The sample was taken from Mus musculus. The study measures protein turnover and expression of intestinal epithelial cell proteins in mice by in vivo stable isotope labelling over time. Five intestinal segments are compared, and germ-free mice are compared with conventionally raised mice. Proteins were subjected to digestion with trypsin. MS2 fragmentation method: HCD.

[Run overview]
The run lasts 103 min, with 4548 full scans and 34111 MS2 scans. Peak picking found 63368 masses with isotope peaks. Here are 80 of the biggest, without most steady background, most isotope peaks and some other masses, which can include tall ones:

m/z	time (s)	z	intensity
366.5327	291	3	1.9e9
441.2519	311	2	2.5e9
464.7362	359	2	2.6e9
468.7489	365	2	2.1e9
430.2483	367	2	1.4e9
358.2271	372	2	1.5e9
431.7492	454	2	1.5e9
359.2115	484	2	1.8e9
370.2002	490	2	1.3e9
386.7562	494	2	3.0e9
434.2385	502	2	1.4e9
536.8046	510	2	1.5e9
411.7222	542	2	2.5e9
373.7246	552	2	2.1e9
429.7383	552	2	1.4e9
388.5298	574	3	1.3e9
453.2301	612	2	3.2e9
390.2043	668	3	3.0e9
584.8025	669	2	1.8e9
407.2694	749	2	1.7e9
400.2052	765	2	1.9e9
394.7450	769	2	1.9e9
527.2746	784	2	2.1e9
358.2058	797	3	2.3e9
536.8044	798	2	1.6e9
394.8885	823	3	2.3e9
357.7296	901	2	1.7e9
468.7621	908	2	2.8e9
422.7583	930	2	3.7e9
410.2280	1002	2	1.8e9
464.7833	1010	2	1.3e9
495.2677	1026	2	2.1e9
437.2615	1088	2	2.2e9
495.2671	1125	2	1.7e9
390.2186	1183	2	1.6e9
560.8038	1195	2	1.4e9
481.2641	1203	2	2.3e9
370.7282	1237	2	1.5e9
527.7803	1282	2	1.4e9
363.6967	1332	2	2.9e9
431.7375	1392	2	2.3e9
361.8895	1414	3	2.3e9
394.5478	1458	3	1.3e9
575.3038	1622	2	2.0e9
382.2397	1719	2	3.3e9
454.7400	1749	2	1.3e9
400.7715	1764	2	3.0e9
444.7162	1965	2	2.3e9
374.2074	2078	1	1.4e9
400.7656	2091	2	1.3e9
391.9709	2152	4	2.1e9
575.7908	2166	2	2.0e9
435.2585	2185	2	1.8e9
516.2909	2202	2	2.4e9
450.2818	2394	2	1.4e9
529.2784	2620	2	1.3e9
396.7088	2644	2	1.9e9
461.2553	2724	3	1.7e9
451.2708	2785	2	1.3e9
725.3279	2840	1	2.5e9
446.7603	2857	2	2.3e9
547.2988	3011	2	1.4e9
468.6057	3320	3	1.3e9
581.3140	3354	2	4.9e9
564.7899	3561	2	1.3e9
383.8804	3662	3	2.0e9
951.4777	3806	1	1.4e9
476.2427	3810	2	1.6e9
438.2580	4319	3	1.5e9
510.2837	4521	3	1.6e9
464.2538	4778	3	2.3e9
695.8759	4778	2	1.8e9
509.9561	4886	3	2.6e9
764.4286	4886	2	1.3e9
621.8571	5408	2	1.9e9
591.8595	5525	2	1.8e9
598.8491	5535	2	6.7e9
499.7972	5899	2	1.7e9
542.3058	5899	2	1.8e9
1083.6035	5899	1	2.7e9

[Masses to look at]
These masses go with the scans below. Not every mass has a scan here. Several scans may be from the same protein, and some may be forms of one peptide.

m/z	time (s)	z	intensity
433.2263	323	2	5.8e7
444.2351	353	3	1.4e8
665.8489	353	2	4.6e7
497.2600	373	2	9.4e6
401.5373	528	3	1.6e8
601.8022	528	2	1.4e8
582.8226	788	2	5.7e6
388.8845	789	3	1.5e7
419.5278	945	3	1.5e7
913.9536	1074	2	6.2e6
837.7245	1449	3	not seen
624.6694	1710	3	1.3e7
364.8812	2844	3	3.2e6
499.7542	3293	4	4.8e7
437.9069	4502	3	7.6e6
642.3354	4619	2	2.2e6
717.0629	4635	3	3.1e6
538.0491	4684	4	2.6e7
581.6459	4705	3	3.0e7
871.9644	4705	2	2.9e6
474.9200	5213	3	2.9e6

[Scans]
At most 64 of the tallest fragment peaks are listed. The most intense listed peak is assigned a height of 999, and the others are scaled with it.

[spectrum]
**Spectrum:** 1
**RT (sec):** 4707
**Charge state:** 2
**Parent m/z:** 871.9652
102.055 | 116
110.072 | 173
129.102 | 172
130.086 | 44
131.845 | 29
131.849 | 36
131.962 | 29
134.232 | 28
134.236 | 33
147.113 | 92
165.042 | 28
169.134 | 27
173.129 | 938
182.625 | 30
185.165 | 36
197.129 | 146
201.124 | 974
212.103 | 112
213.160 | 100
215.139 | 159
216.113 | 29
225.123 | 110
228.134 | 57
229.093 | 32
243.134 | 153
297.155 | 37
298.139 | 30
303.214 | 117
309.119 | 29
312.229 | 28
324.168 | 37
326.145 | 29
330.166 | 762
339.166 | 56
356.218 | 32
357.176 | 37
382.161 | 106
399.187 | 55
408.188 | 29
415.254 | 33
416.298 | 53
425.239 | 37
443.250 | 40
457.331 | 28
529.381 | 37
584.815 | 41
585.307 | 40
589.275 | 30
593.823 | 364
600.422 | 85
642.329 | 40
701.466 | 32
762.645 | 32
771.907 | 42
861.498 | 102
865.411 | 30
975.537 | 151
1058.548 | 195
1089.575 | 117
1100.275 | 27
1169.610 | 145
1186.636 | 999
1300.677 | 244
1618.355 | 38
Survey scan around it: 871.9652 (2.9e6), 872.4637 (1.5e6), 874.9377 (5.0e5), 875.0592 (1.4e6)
Top hit: SLELNPNNC[+57.0215]TALLRK (prob. 0.99)
Annotated peaks:
ion	m/z
y10	1186.636
b2	201.124
a2	173.129
b3	330.166
y10++	593.823
y11	1300.677
y1-H2O	129.102
int. LE-CO	215.139
int. LE	243.134
y8	975.537
y10-NH3	1169.610
y9	1089.575
y2	303.214
immonium E	102.055
int. NP	212.103
int. LE-H2O	225.123
y7	861.498
y1	147.113
y5	600.422
int. LN	228.134
int. ELN-H2O	339.166
y3	416.298
y1-NH3	130.086
y13++	771.907
y10-H2O++	584.815
y10-NH3++	585.307
y11-NH3++	642.329
b4	443.250
y4	529.381
b4-H2O	425.239
int. ELN	357.176
a4	415.254
int. NN	229.093
int. LEL	356.218
y6	701.466
b8-NH3	865.411
int. NPN	326.145

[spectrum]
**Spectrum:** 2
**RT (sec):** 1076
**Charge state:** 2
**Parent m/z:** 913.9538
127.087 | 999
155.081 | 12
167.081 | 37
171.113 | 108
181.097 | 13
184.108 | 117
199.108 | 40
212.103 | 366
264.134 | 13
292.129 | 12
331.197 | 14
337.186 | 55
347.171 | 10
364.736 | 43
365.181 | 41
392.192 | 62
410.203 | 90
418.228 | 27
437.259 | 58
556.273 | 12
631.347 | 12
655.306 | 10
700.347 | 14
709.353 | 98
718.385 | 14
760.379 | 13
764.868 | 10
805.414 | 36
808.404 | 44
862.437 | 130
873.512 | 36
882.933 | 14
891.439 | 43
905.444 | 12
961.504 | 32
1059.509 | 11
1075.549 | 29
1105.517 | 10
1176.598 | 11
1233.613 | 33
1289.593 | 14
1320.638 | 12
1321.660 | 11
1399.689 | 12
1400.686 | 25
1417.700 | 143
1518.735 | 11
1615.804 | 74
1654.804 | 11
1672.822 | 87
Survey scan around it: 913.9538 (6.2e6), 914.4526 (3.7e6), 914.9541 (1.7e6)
Top hit: [+57.0215]-PGPTPSGTNVGSSGRSPSK (prob. 0.85); other (prob. 0.15)
Annotated peaks:
ion	m/z
a1	127.087
b2	212.103
y15	1417.700
y9	862.437
a2	184.108
int. PT-CO	171.113
y15++	709.353
b4	410.203
y18	1672.822
y17	1615.804
b4-H2O	392.192
y17++	808.404
int. PT	199.108
y8	805.414
y13	1233.613
y10	961.504
y11	1075.549
y4	418.228
y15-NH3	1400.686
y3	331.197
y15-H2O++	700.347
y7	718.385
int. PT-H2O	181.097
y15-H2O	1399.689
b1	155.081
y14	1320.638
precursor-NH3++	905.444
int. PSGTNV	556.273
y6	631.347
y12	1176.598
y18-H2O	1654.804
y16	1518.735

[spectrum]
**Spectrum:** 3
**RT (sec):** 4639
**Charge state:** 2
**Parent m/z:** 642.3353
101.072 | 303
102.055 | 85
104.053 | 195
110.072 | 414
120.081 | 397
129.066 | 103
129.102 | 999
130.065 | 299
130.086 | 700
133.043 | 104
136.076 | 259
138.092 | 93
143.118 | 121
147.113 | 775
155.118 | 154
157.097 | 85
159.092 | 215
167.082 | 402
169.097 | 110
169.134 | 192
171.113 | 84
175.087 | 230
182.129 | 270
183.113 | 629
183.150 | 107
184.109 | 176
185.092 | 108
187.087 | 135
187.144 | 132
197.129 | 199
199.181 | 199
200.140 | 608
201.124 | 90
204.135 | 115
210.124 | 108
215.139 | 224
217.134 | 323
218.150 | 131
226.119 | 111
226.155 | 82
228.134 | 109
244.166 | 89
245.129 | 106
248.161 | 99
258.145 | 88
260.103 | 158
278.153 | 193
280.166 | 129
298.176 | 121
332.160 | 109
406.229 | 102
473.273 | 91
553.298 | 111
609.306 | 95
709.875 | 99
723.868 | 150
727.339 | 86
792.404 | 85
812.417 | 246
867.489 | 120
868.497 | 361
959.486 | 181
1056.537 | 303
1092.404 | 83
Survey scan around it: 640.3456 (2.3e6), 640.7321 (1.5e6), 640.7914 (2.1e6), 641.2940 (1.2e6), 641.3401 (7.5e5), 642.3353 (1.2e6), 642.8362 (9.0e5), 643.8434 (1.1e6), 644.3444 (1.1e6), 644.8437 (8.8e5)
Top hit: QVPFSATFSTAK (prob. 0.99)
Annotated peaks:
ion	m/z
y1-H2O	129.102
y1	147.113
y1-NH3	130.086
a2	200.140
immonium F	120.081
a1	101.072
y10	1056.537
y8	812.417
y9	959.486
y2	218.150
y5	553.298
int. PFS	332.160
b2	228.134
b2-H2O	210.124
y4	406.229
y2-NH3	201.124

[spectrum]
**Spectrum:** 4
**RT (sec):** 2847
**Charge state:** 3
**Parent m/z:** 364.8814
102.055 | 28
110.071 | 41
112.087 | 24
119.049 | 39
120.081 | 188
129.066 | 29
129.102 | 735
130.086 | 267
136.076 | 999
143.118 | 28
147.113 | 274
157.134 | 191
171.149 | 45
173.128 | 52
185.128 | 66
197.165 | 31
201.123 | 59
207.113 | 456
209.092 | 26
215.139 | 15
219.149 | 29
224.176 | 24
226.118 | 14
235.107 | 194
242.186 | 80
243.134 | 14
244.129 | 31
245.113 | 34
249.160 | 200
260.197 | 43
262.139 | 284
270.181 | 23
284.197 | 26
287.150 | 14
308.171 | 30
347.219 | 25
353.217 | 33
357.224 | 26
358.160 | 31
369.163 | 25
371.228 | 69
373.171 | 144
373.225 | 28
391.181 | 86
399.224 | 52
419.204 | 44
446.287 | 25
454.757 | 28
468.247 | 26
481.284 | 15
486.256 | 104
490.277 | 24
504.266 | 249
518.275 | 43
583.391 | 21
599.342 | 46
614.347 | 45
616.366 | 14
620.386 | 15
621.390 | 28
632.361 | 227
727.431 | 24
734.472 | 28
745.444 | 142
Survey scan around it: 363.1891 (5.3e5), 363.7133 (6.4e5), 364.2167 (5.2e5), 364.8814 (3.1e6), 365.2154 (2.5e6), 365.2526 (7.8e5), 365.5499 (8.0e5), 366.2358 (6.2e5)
Top hit: IAYIKLEDK (prob. 0.99)
Annotated peaks:
ion	m/z
immonium Y	136.076
y1-H2O	129.102
int. AY-CO	207.113
y2	262.139
y1	147.113
y1-NH3	130.086
y4	504.266
y5	632.361
int. AY	235.107
a2	157.134
y3-H2O	373.171
y6	745.444
y4-H2O	486.256
y3	391.181
int. IK	242.186
int. KLE	371.228
b2	185.128
y5-H2O	614.347
y2-NH3	245.113
int. KLE-H2O	353.217
int. LED	358.160
y2-H2O	244.129
y5-NH3++	308.171
y7++	454.757
immonium E	102.055
y6++	373.225
y8++	490.277
y6-H2O	727.431
int. LE-CO	215.139
int. LE	243.134

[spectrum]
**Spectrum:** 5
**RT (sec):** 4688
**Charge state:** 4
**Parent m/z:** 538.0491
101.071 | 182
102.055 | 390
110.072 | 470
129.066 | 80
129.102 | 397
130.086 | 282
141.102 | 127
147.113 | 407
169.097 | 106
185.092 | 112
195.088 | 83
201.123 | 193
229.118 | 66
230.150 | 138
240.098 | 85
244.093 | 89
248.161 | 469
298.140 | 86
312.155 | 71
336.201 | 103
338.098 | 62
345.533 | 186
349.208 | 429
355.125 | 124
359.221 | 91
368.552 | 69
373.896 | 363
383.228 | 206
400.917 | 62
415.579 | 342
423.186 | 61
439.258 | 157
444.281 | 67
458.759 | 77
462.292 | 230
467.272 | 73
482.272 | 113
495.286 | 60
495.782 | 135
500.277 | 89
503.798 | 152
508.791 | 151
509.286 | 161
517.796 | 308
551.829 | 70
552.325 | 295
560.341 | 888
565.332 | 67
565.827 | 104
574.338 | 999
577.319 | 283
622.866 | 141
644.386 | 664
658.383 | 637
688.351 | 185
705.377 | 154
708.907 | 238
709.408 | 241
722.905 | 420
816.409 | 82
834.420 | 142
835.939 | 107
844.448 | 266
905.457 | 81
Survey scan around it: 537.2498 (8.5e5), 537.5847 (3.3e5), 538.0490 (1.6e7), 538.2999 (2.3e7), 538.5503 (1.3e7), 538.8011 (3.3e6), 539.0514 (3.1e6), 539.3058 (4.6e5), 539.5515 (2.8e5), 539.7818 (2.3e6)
Top hit: HGLRALRETLPAEQDLTTK (prob. 0.99)
Annotated peaks:
ion	m/z
b10++	574.338
b12++	658.383
immonium H	110.072
y2	248.161
y3	349.208
b13++	722.905
y1	147.113
y1-H2O	129.102
immonium E	102.055
b11+++	415.579
b9++	517.796
y5	577.319
y1-NH3	130.086
b15++	844.448
y4	462.292
b10+++	383.228
int. DL-CO	201.123
b9+++	345.533
y6-NH3	688.351
immonium Q	101.071
b9-NH3++	509.286
b12+++	439.258
y6	705.377
b9-H2O++	508.791
y7	834.420
b11++	622.866
y2-H2O	230.150
int. PA-CO	141.102
b13+++	482.272
b15-NH3++	835.939
int. PA	169.097
b10-NH3++	565.827
int. QD	244.093
int. PAE	298.140
b2	195.088
y7-H2O	816.409
y8	905.457
b8-NH3++	458.759
b8++	467.272
b10-H2O++	565.332
y4-H2O	444.281
int. DL	229.118

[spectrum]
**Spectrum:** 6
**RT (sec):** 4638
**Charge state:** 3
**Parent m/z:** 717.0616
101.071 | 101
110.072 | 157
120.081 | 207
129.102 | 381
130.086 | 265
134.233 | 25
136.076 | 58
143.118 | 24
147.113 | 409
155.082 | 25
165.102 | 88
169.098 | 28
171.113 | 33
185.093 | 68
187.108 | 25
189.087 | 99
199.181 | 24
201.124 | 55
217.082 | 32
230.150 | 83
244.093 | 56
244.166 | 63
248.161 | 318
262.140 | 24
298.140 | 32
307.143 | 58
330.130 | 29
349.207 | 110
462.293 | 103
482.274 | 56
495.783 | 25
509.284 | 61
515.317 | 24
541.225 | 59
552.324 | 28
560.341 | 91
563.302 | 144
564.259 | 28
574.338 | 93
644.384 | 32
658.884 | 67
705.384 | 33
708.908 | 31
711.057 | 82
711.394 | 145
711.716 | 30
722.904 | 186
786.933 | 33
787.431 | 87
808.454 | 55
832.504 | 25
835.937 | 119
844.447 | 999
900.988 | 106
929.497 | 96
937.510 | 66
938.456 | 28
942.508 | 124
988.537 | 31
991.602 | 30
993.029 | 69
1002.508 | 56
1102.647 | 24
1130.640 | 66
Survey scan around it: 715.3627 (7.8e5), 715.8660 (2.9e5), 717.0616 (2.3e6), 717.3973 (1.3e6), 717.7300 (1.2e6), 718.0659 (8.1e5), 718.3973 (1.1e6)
Same neutral mass as scan 5, at another charge. Shared peaks include that scan's b10++, b13++, b15++, y1, y2, y3 and y4.
Top hit: HGLRALRETLPAEQDLTTK (prob. 0.90)
Annotated peaks:
ion	m/z
b15++	844.447
y1	147.113
y1-H2O	129.102
y2	248.161
y1-NH3	130.086
b13++	722.904
immonium H	110.072
precursor-H2O+++ iso1	711.394
b17-H2O++	942.508
b15-NH3++	835.937
y3	349.207
b16++	900.988
y4	462.293
immonium Q	101.071
b10++	574.338
y2-H2O	230.150
precursor-H2O+++	711.057
b18-H2O++	993.029
b10-NH3	1130.640
b9-NH3++	509.284
int. PAEQD	541.225
int. QD	244.093
y9	1002.508
int. GL	171.113
b14++	786.933
int. PAE	298.140
int. PA	169.098
int. GL-CO	143.118

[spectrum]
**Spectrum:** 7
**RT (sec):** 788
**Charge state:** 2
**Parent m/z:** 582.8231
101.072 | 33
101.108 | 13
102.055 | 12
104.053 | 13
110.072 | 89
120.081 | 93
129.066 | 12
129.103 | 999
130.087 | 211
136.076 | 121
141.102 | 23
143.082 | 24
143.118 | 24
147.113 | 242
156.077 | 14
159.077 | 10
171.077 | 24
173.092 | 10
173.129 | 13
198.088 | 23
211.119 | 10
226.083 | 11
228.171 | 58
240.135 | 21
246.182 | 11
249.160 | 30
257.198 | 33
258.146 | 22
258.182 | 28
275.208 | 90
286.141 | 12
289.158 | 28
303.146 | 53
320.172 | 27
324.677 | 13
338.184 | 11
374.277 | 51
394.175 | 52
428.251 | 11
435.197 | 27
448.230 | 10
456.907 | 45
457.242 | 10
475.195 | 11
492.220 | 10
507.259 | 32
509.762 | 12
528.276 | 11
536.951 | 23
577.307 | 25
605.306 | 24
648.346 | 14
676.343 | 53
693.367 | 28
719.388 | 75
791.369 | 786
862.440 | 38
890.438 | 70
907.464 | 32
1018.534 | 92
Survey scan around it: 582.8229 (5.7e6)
Top hit: YRDGIADVKK (prob. 0.99)
Annotated peaks:
ion	m/z
y1-H2O	129.103
b7	791.369
y1	147.113
y1-NH3	130.087
immonium Y	136.076
b9	1018.534
y2	275.208
b8	890.438
int. VK	228.171
b6	676.343
b2-NH3	303.146
y3	374.277
a8	862.440
y2-H2O	257.198
y2-NH3	258.182
b3	435.197
b2	320.172
a5	577.307
b5	605.306
a6	648.346
immonium K	101.108
int. DGI	286.141
b4-NH3	475.195
b4	492.220

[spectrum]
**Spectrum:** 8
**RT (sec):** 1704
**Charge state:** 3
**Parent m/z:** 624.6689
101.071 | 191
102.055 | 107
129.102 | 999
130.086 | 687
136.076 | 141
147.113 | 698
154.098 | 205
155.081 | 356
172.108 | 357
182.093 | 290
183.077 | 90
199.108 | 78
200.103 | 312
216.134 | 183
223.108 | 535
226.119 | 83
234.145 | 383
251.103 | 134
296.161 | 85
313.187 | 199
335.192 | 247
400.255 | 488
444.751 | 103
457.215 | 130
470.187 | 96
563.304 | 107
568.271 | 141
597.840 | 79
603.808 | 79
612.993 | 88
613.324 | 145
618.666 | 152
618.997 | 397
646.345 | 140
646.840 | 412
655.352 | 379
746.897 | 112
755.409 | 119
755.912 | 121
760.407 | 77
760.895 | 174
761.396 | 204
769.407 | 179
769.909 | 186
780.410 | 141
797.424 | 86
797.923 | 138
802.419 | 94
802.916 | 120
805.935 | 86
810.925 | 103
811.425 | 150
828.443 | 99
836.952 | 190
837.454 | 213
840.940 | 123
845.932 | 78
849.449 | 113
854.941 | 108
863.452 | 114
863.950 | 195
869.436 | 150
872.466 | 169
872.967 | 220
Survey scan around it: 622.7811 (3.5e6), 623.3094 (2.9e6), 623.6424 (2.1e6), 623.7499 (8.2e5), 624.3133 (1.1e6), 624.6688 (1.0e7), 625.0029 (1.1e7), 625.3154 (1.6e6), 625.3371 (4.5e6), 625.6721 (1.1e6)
Top hit: QAILAAQRRGEDVETSK (prob. 0.99)
Annotated peaks:
ion	m/z
y1-H2O	129.102
y1	147.113
y1-NH3	130.086
b12-NH3++	646.840
precursor-NH3+++	618.997
y2	234.145
b12++	655.352
a2	172.108
b2	200.103
b2-H2O	182.093
y3	335.192
y16++ iso1	872.967
y15++ iso1	837.454
b14-NH3++ iso1	761.396
b3	313.187
y16-NH3++	863.950
a1	101.071
y15++	836.952
b14++ iso1	769.909
y2-H2O	216.134
b14++	769.407
b14-NH3++	760.895
y16++	872.466
precursor-H2O+++	618.666
b15-NH3++	811.425
y14++	780.410
b12-H2O++	646.345
b16++	863.452
b16-NH3++	854.941
y5	563.304
immonium E	102.055
b15-H2O++	810.925
y15-NH3++	828.443
b2-NH3	183.077
b3-NH3	296.161
b11++	597.840
b14-H2O++	760.407

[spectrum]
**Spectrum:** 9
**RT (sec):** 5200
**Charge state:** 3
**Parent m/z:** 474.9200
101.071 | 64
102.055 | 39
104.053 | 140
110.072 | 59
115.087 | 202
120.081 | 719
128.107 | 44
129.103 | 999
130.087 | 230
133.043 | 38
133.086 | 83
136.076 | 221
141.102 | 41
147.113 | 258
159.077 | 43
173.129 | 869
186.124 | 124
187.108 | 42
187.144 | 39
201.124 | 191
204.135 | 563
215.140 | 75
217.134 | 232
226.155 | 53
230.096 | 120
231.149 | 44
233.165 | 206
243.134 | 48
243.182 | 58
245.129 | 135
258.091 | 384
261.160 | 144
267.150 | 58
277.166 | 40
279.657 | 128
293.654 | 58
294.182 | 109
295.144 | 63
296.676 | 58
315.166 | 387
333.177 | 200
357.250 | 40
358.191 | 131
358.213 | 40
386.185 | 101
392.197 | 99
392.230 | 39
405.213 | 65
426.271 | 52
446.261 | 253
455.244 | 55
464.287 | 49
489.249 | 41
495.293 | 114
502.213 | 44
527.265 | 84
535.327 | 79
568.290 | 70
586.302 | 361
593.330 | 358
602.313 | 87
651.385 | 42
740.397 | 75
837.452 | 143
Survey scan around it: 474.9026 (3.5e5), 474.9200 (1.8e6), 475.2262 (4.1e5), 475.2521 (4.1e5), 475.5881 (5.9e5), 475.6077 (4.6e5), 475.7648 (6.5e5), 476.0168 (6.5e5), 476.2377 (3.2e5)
Top hit: SLKPC[+57.0215]PFFLEGK (prob. 0.99)
Annotated peaks:
ion	m/z
y1-H2O	129.103
a2	173.129
immonium F	120.081
y2	204.135
y3-H2O	315.166
int. PC[+57.0215]	258.091
b5	586.302
y5	593.330
y1	147.113
y4	446.261
int. PF-CO	217.134
y1-NH3	130.087
int. FL-CO	233.165
y3	333.177
b2	201.124
int. FL	261.160
y7	837.452
int. PF	245.129
y2-H2O	186.124
int. PC[+57.0215]-CO	230.096
int. KPC[+57.0215]	386.185
int. PFF	392.197
int. LE-CO	215.140
y6	740.397
b5-H2O	568.290
int. FF	295.144
int. FF-CO	267.150
b5++	293.654
int. KP	226.155
b4	426.271
int. LE	243.134
int. PC[+57.0215]PF	502.213
y2-NH3	187.108
b8++	489.249
immonium E	102.055
immonium C(cam)	133.043

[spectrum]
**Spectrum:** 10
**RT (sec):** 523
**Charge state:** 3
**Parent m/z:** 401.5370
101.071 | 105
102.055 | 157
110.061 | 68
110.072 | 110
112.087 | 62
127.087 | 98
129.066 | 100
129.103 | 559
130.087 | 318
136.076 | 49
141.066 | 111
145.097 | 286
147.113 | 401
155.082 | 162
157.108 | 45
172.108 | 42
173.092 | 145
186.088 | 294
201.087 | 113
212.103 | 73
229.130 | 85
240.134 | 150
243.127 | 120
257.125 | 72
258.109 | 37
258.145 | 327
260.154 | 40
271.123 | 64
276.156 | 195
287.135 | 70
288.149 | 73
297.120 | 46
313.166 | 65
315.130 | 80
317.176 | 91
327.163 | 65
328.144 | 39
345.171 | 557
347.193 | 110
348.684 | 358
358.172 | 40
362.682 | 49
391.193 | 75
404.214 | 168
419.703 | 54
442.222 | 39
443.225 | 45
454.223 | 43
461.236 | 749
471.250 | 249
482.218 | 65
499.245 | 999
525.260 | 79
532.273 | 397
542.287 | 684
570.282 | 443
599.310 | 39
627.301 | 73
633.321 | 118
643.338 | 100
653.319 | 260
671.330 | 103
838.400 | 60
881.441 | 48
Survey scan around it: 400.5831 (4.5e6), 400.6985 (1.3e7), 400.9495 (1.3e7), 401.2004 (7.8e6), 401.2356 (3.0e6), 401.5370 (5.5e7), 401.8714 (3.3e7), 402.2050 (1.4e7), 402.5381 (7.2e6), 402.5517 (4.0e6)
Top hit: RMGPGATAGGAEK (prob. 0.99)
Annotated peaks:
ion	m/z
b5	499.245
y5	461.236
a6	542.287
y1-H2O	129.103
b3	345.171
b6	570.282
y1	147.113
y6	532.273
y2-H2O	258.145
y1-NH3	130.087
int. AGG	186.088
int. AT-CO	145.097
b7-H2O	653.319
a5	471.250
y2	276.156
y4	404.214
int. GP	155.082
immonium E	102.055
int. AT	173.092
y7	633.321
int. AE	201.087
y3	347.193
int. GA-CO	101.071
b7	671.330
a7	643.338
int. GA	129.066
int. GP-CO	127.087
a3	317.176
int. GGAE	315.130
b9-H2O++	391.193
int. GPG	212.103
b2	288.149
int. AGGA	257.125
int. TAGG	287.135
b5-NH3	482.218
b3-H2O	327.163
b2-NH3	271.123
immonium R-NH3	112.087
b10-H2O	838.400
b10-H2O++	419.703
b8-H2O++	362.682
y5-H2O	443.225
a2	260.154
b4	442.222
b3-NH3	328.144
int. GAE	258.109

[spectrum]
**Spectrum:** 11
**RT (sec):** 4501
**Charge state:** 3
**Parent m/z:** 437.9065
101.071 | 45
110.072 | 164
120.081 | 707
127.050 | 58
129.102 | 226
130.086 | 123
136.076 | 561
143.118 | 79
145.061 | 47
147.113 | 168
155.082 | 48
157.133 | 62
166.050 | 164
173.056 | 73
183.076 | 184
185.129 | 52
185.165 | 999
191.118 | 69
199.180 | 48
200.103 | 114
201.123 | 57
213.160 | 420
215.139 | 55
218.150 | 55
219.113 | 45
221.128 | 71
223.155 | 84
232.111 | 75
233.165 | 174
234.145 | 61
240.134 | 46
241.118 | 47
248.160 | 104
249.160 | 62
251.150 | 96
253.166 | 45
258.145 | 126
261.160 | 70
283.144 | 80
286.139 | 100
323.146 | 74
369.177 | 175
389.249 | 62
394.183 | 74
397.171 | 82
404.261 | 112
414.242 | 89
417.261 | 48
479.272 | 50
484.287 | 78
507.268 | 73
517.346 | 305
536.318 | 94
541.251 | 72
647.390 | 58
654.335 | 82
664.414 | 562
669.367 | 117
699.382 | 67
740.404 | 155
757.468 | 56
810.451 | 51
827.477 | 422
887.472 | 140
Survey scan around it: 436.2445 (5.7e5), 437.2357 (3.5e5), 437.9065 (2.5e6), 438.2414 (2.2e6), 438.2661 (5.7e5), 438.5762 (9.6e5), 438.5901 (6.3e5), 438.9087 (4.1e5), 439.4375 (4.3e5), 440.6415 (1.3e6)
Top hit: AQDGLYFLRTK (prob. 0.99)
Annotated peaks:
ion	m/z
immonium F	120.081
y5	664.414
immonium Y	136.076
y6	827.477
y4	517.346
y1-H2O	129.102
b2-NH3	183.076
y1	147.113
y1-NH3	130.086
b2	200.103
y3	404.261
y2	248.160
int. DGL	286.139
y6++	414.242
y5-NH3	647.390
y6-NH3	810.451
int. FLR	417.261
immonium Q	101.071

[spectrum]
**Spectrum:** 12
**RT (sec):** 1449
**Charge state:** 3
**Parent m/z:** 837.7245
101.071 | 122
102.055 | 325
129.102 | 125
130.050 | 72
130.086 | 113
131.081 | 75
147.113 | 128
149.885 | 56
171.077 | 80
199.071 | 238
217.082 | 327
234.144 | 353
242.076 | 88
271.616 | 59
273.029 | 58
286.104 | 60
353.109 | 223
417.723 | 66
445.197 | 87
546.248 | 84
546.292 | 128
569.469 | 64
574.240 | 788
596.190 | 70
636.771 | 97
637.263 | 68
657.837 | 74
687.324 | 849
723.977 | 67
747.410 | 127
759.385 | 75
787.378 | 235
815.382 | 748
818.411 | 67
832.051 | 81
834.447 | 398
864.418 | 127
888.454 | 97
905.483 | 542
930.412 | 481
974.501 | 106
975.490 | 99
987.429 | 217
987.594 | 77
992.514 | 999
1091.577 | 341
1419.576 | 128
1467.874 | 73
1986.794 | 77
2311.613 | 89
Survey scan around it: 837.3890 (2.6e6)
Top hit: RC[+57.0215]QEIQN[+0.9840]GSESEVSASQRTQSK via the M+1 peak (prob. 0.90)
Annotated peaks:
ion	m/z
y9	992.514
b5	687.324
b4	574.240
b6	815.382
y8	905.483
b7	930.412
y7	834.447
y2	234.144
y10	1091.577
int. SE	217.082
immonium E	102.055
int. SE-H2O	199.071
b8	987.429
y1	147.113
y10++	546.292
b12	1419.576
y6	747.410
y1-H2O	129.102
immonium Q	101.071
y1-NH3	130.086
y9-H2O	974.501
y9-NH3	975.490
y8-NH3	888.454
b11-H2O++	636.771
b3	445.197
a4	546.248
b11-NH3++	637.263
y7++	417.723

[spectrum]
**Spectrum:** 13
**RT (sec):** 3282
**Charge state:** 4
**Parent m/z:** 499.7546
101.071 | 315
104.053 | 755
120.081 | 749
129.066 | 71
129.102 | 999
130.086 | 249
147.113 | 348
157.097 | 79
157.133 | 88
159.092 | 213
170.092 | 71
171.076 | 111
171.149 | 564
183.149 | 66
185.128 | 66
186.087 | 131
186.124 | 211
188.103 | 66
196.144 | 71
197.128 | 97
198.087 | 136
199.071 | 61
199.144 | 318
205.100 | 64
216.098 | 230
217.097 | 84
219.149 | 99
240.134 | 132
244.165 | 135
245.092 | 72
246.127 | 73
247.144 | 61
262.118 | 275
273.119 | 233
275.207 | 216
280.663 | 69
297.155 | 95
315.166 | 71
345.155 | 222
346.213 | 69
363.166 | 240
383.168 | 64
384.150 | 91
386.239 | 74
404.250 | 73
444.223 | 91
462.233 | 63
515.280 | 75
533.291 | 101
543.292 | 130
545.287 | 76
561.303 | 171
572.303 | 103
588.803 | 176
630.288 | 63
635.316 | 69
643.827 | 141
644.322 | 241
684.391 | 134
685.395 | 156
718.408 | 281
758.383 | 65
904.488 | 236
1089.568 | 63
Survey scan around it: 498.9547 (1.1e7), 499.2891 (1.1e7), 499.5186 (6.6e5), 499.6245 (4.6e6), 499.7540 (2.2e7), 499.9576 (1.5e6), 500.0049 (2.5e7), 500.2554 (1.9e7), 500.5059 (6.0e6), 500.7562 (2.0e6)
Top hit: VVFNTMQSGQWGKEEKK (prob. 0.99)
Annotated peaks:
ion	m/z
y1-H2O	129.102
immonium M	104.053
immonium F	120.081
a2	171.149
y1	147.113
b2	199.144
immonium Q	101.071
y6	718.408
int. FN	262.118
y1-NH3	130.086
y11-NH3++	644.322
int. FNT	363.166
y7	904.488
int. QSG	273.119
int. NT	216.098
int. FNT-H2O	345.155
y2	275.207
immonium W	159.092
int. GK	186.124
y10++	588.803
b5	561.303
y11-H2O++	643.827
int. NT-H2O	198.087
int. GQ	186.087
b5-H2O	543.292
y4	533.291
int. VF-CO	219.149
int. GKE-H2O	297.155
y9++	545.287
y4-H2O	515.280
y3-H2O	386.239
y3	404.250
int. GKE	315.166
b3	346.213
int. NT-CO	188.103
int. VFNT	462.233
y9	1089.568
int. VF	247.144

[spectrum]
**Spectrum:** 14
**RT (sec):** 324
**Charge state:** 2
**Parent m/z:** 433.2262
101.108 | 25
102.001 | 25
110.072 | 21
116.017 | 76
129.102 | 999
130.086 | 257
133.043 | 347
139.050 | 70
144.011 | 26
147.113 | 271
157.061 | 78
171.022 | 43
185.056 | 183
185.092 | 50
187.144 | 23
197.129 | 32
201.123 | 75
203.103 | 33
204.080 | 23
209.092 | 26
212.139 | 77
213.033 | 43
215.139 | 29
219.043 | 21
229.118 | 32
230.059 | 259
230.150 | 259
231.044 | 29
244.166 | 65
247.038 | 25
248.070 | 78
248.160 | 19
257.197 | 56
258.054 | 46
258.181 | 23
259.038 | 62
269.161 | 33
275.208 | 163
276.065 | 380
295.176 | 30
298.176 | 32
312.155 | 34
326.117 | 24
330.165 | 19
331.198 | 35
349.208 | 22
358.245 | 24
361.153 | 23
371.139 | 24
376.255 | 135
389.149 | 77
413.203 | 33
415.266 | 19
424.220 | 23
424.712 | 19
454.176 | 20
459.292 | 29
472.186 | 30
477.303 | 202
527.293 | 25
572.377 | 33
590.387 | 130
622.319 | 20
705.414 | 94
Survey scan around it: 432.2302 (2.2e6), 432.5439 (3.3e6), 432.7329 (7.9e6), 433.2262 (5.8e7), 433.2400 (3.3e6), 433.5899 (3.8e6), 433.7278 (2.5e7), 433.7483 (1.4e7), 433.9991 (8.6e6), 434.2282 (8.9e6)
Top hit: C[+57.0215]DLTTKK (prob. 0.99)
Annotated peaks:
ion	m/z
y1-H2O	129.102
b2	276.065
a1	133.043
y1	147.113
y4-H2O++	230.150
y1-NH3	130.086
y4	477.303
y2	275.208
y3	376.255
y5	590.387
y6	705.414
a2	248.070
b3	389.149
int. DL-CO	201.123
y2-H2O	257.197
int. TT-H2O	185.092
b2-H2O	258.054
int. TTK	331.198
int. DLT-H2O	312.155
y5-H2O	572.377
int. TT	203.103
int. DL	229.118
int. LT-H2O	197.129
b4-H2O	472.186
y4-H2O	459.292
int. LT	215.139
immonium K	101.108
b3-H2O	371.139
y3-H2O	358.245
precursor-H2O++	424.220
int. LT-CO	187.144
a3	361.153
y2-NH3	258.181
precursor-NH3++	424.712
int. DLT	330.165

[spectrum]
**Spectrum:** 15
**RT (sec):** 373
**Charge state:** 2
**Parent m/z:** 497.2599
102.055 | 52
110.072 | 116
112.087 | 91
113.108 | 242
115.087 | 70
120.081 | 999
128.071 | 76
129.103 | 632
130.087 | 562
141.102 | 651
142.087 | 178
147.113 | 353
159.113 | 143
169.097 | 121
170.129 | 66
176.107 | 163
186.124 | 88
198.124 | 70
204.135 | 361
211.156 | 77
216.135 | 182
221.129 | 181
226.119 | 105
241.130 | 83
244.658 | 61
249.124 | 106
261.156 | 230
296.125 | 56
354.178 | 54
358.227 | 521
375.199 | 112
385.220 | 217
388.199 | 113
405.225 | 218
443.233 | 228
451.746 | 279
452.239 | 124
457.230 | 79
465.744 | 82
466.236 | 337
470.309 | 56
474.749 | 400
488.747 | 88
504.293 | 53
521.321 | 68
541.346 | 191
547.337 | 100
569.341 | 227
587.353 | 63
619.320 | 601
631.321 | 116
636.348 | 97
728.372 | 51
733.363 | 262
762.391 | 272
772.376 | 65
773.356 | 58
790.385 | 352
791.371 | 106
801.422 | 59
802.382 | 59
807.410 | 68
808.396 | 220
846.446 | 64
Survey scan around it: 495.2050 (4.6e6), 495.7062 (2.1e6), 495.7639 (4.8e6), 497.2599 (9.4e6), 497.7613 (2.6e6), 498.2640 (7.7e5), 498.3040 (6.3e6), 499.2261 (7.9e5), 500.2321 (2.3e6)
Top hit: KGDFERGGK (prob. 0.90); KGDFREGGK (prob. 0.05)
Two adjacent residues could be the other way round.
Annotated peaks for the leading candidate:
ion	m/z
immonium F	120.081
y1-H2O	129.103
y1-NH3	130.087
y2	204.135
y1	147.113
b7	790.385
a7	762.391
b6	733.363
y3	261.156
y7	808.396
b2-NH3	169.097
y7-NH3	791.371
immonium R-NH3	112.087
b2	186.124
precursor-NH3++	488.747
b7-H2O	772.376
b7-NH3	773.356
immonium E	102.055

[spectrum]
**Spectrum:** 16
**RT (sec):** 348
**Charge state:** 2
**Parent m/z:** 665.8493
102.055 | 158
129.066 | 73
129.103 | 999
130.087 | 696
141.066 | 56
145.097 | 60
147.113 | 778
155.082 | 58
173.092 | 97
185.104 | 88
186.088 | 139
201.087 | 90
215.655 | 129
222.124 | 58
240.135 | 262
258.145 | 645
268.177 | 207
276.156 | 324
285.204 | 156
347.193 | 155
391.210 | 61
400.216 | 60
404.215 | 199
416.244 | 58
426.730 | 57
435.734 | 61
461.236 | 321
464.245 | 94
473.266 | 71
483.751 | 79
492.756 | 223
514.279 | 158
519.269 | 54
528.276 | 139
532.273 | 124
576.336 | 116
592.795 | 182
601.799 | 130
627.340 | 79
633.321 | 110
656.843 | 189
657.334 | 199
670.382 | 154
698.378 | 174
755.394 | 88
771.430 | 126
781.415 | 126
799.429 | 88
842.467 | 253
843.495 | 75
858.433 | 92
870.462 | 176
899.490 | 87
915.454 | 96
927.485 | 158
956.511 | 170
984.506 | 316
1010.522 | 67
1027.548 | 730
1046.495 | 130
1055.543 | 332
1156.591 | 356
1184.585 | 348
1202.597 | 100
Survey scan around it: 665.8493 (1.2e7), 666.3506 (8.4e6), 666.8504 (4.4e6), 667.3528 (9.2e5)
Compared with scan 10, the neutral mass is about 128.09 Da heavier. The peaks in common include scan 10's y1, y2, y3, y4, y5, y6 and y7. Shifted by that mass: scan 10's b2 to 416.244 (b3 here), b3 to 473.266 (b4 here), b5 to 627.340 (b6 here), b6 to 698.378 (b7 here), b7 to 799.429 (b8 here).
Top hit: KRMGPGATAGGAEK (prob. 0.99)
Annotated peaks:
ion	m/z
y1-H2O	129.103
y1	147.113
a12	1027.548
y1-NH3	130.087
y2-H2O	258.145
a13	1156.591
b13	1184.585
b12	1055.543
y2	276.156
y5	461.236
b11	984.506
a9	842.467
b11++	492.756
b2-NH3	268.177
precursor-NH3++	657.334
y4	404.215
precursor-H2O++	656.843
b13++	592.795
b9	870.462
b7	698.378
a11	956.511
immonium E	102.055
b10	927.485
b2	285.204
y3	347.193
a7	670.382
int. AGG	186.088
b12++	528.276
y12	1046.495
y13++	601.799
b8-H2O	781.415
a8	771.430
y6	532.273
y7	633.321
y13	1202.597
int. AT	173.092
y11	915.454
b10++	464.245
y10	858.433
int. AE	201.087
b8	799.429
a10	899.490
b11-H2O++	483.751
b6	627.340
int. GA	129.066
b4	473.266
b8-H2O++	391.210
b9++	435.734
b8++	400.216
int. AT-CO	145.097
int. GP	155.082
b3	416.244
b9-H2O++	426.730
b12-H2O++	519.269

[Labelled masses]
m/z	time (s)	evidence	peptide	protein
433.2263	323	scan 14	C[+57.0215]DLTTKK	Rab1a
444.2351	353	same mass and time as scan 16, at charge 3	KRMGPGATAGGAEK	Rab1a
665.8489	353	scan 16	KRMGPGATAGGAEK	Rab1a
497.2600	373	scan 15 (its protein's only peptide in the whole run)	KGDFERGGK	Dock3 (rests on one peptide)
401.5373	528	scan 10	RMGPGATAGGAEK	Rab1a
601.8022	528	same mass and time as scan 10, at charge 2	RMGPGATAGGAEK	Rab1a
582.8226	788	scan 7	YRDGIADVKK	Sugt1
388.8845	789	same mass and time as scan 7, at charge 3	YRDGIADVKK	Sugt1
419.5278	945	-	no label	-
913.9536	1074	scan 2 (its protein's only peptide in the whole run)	[+57.0215]-PGPTPSGTNVGSSGRSPSK	Sec61b (rests on one peptide)
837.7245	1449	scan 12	RC[+57.0215]QEIQN[+0.9840]GSESEVSASQRTQSK via the M+1 peak	Sugt1
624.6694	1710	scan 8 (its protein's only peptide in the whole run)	QAILAAQRRGEDVETSK	Edf1 (rests on one peptide)
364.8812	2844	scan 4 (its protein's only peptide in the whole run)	IAYIKLEDK	Necap1 (rests on one peptide)
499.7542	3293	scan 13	VVFNTMQSGQWGKEEKK	Lgals4
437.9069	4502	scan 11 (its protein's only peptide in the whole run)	AQDGLYFLRTK	Itln1 (rests on one peptide)
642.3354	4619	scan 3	QVPFSATFSTAK	Synrg
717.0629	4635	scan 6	HGLRALRETLPAEQDLTTK	Psma1
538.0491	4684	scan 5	HGLRALRETLPAEQDLTTK	Psma1
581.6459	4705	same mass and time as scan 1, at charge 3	SLELNPNNC[+57.0215]TALLRK	Sugt1
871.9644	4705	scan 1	SLELNPNNC[+57.0215]TALLRK	Sugt1
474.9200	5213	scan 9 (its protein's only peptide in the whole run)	SLKPC[+57.0215]PFFLEGK	Zgpat (rests on one peptide)

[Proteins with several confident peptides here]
- Scans 1, 7 and 12: 3 peptides of Protein SGT1 homolog (Sugt1, Q9CX34). These scans cover residues 61-85 and 121-142 of its 336 residues.
- Scans 10, 14 and 16: 3 peptides of Ras-related protein Rab-1A (Rab1a, P62821). These scans cover residues 126-132 and 174-187 of its 205 residues.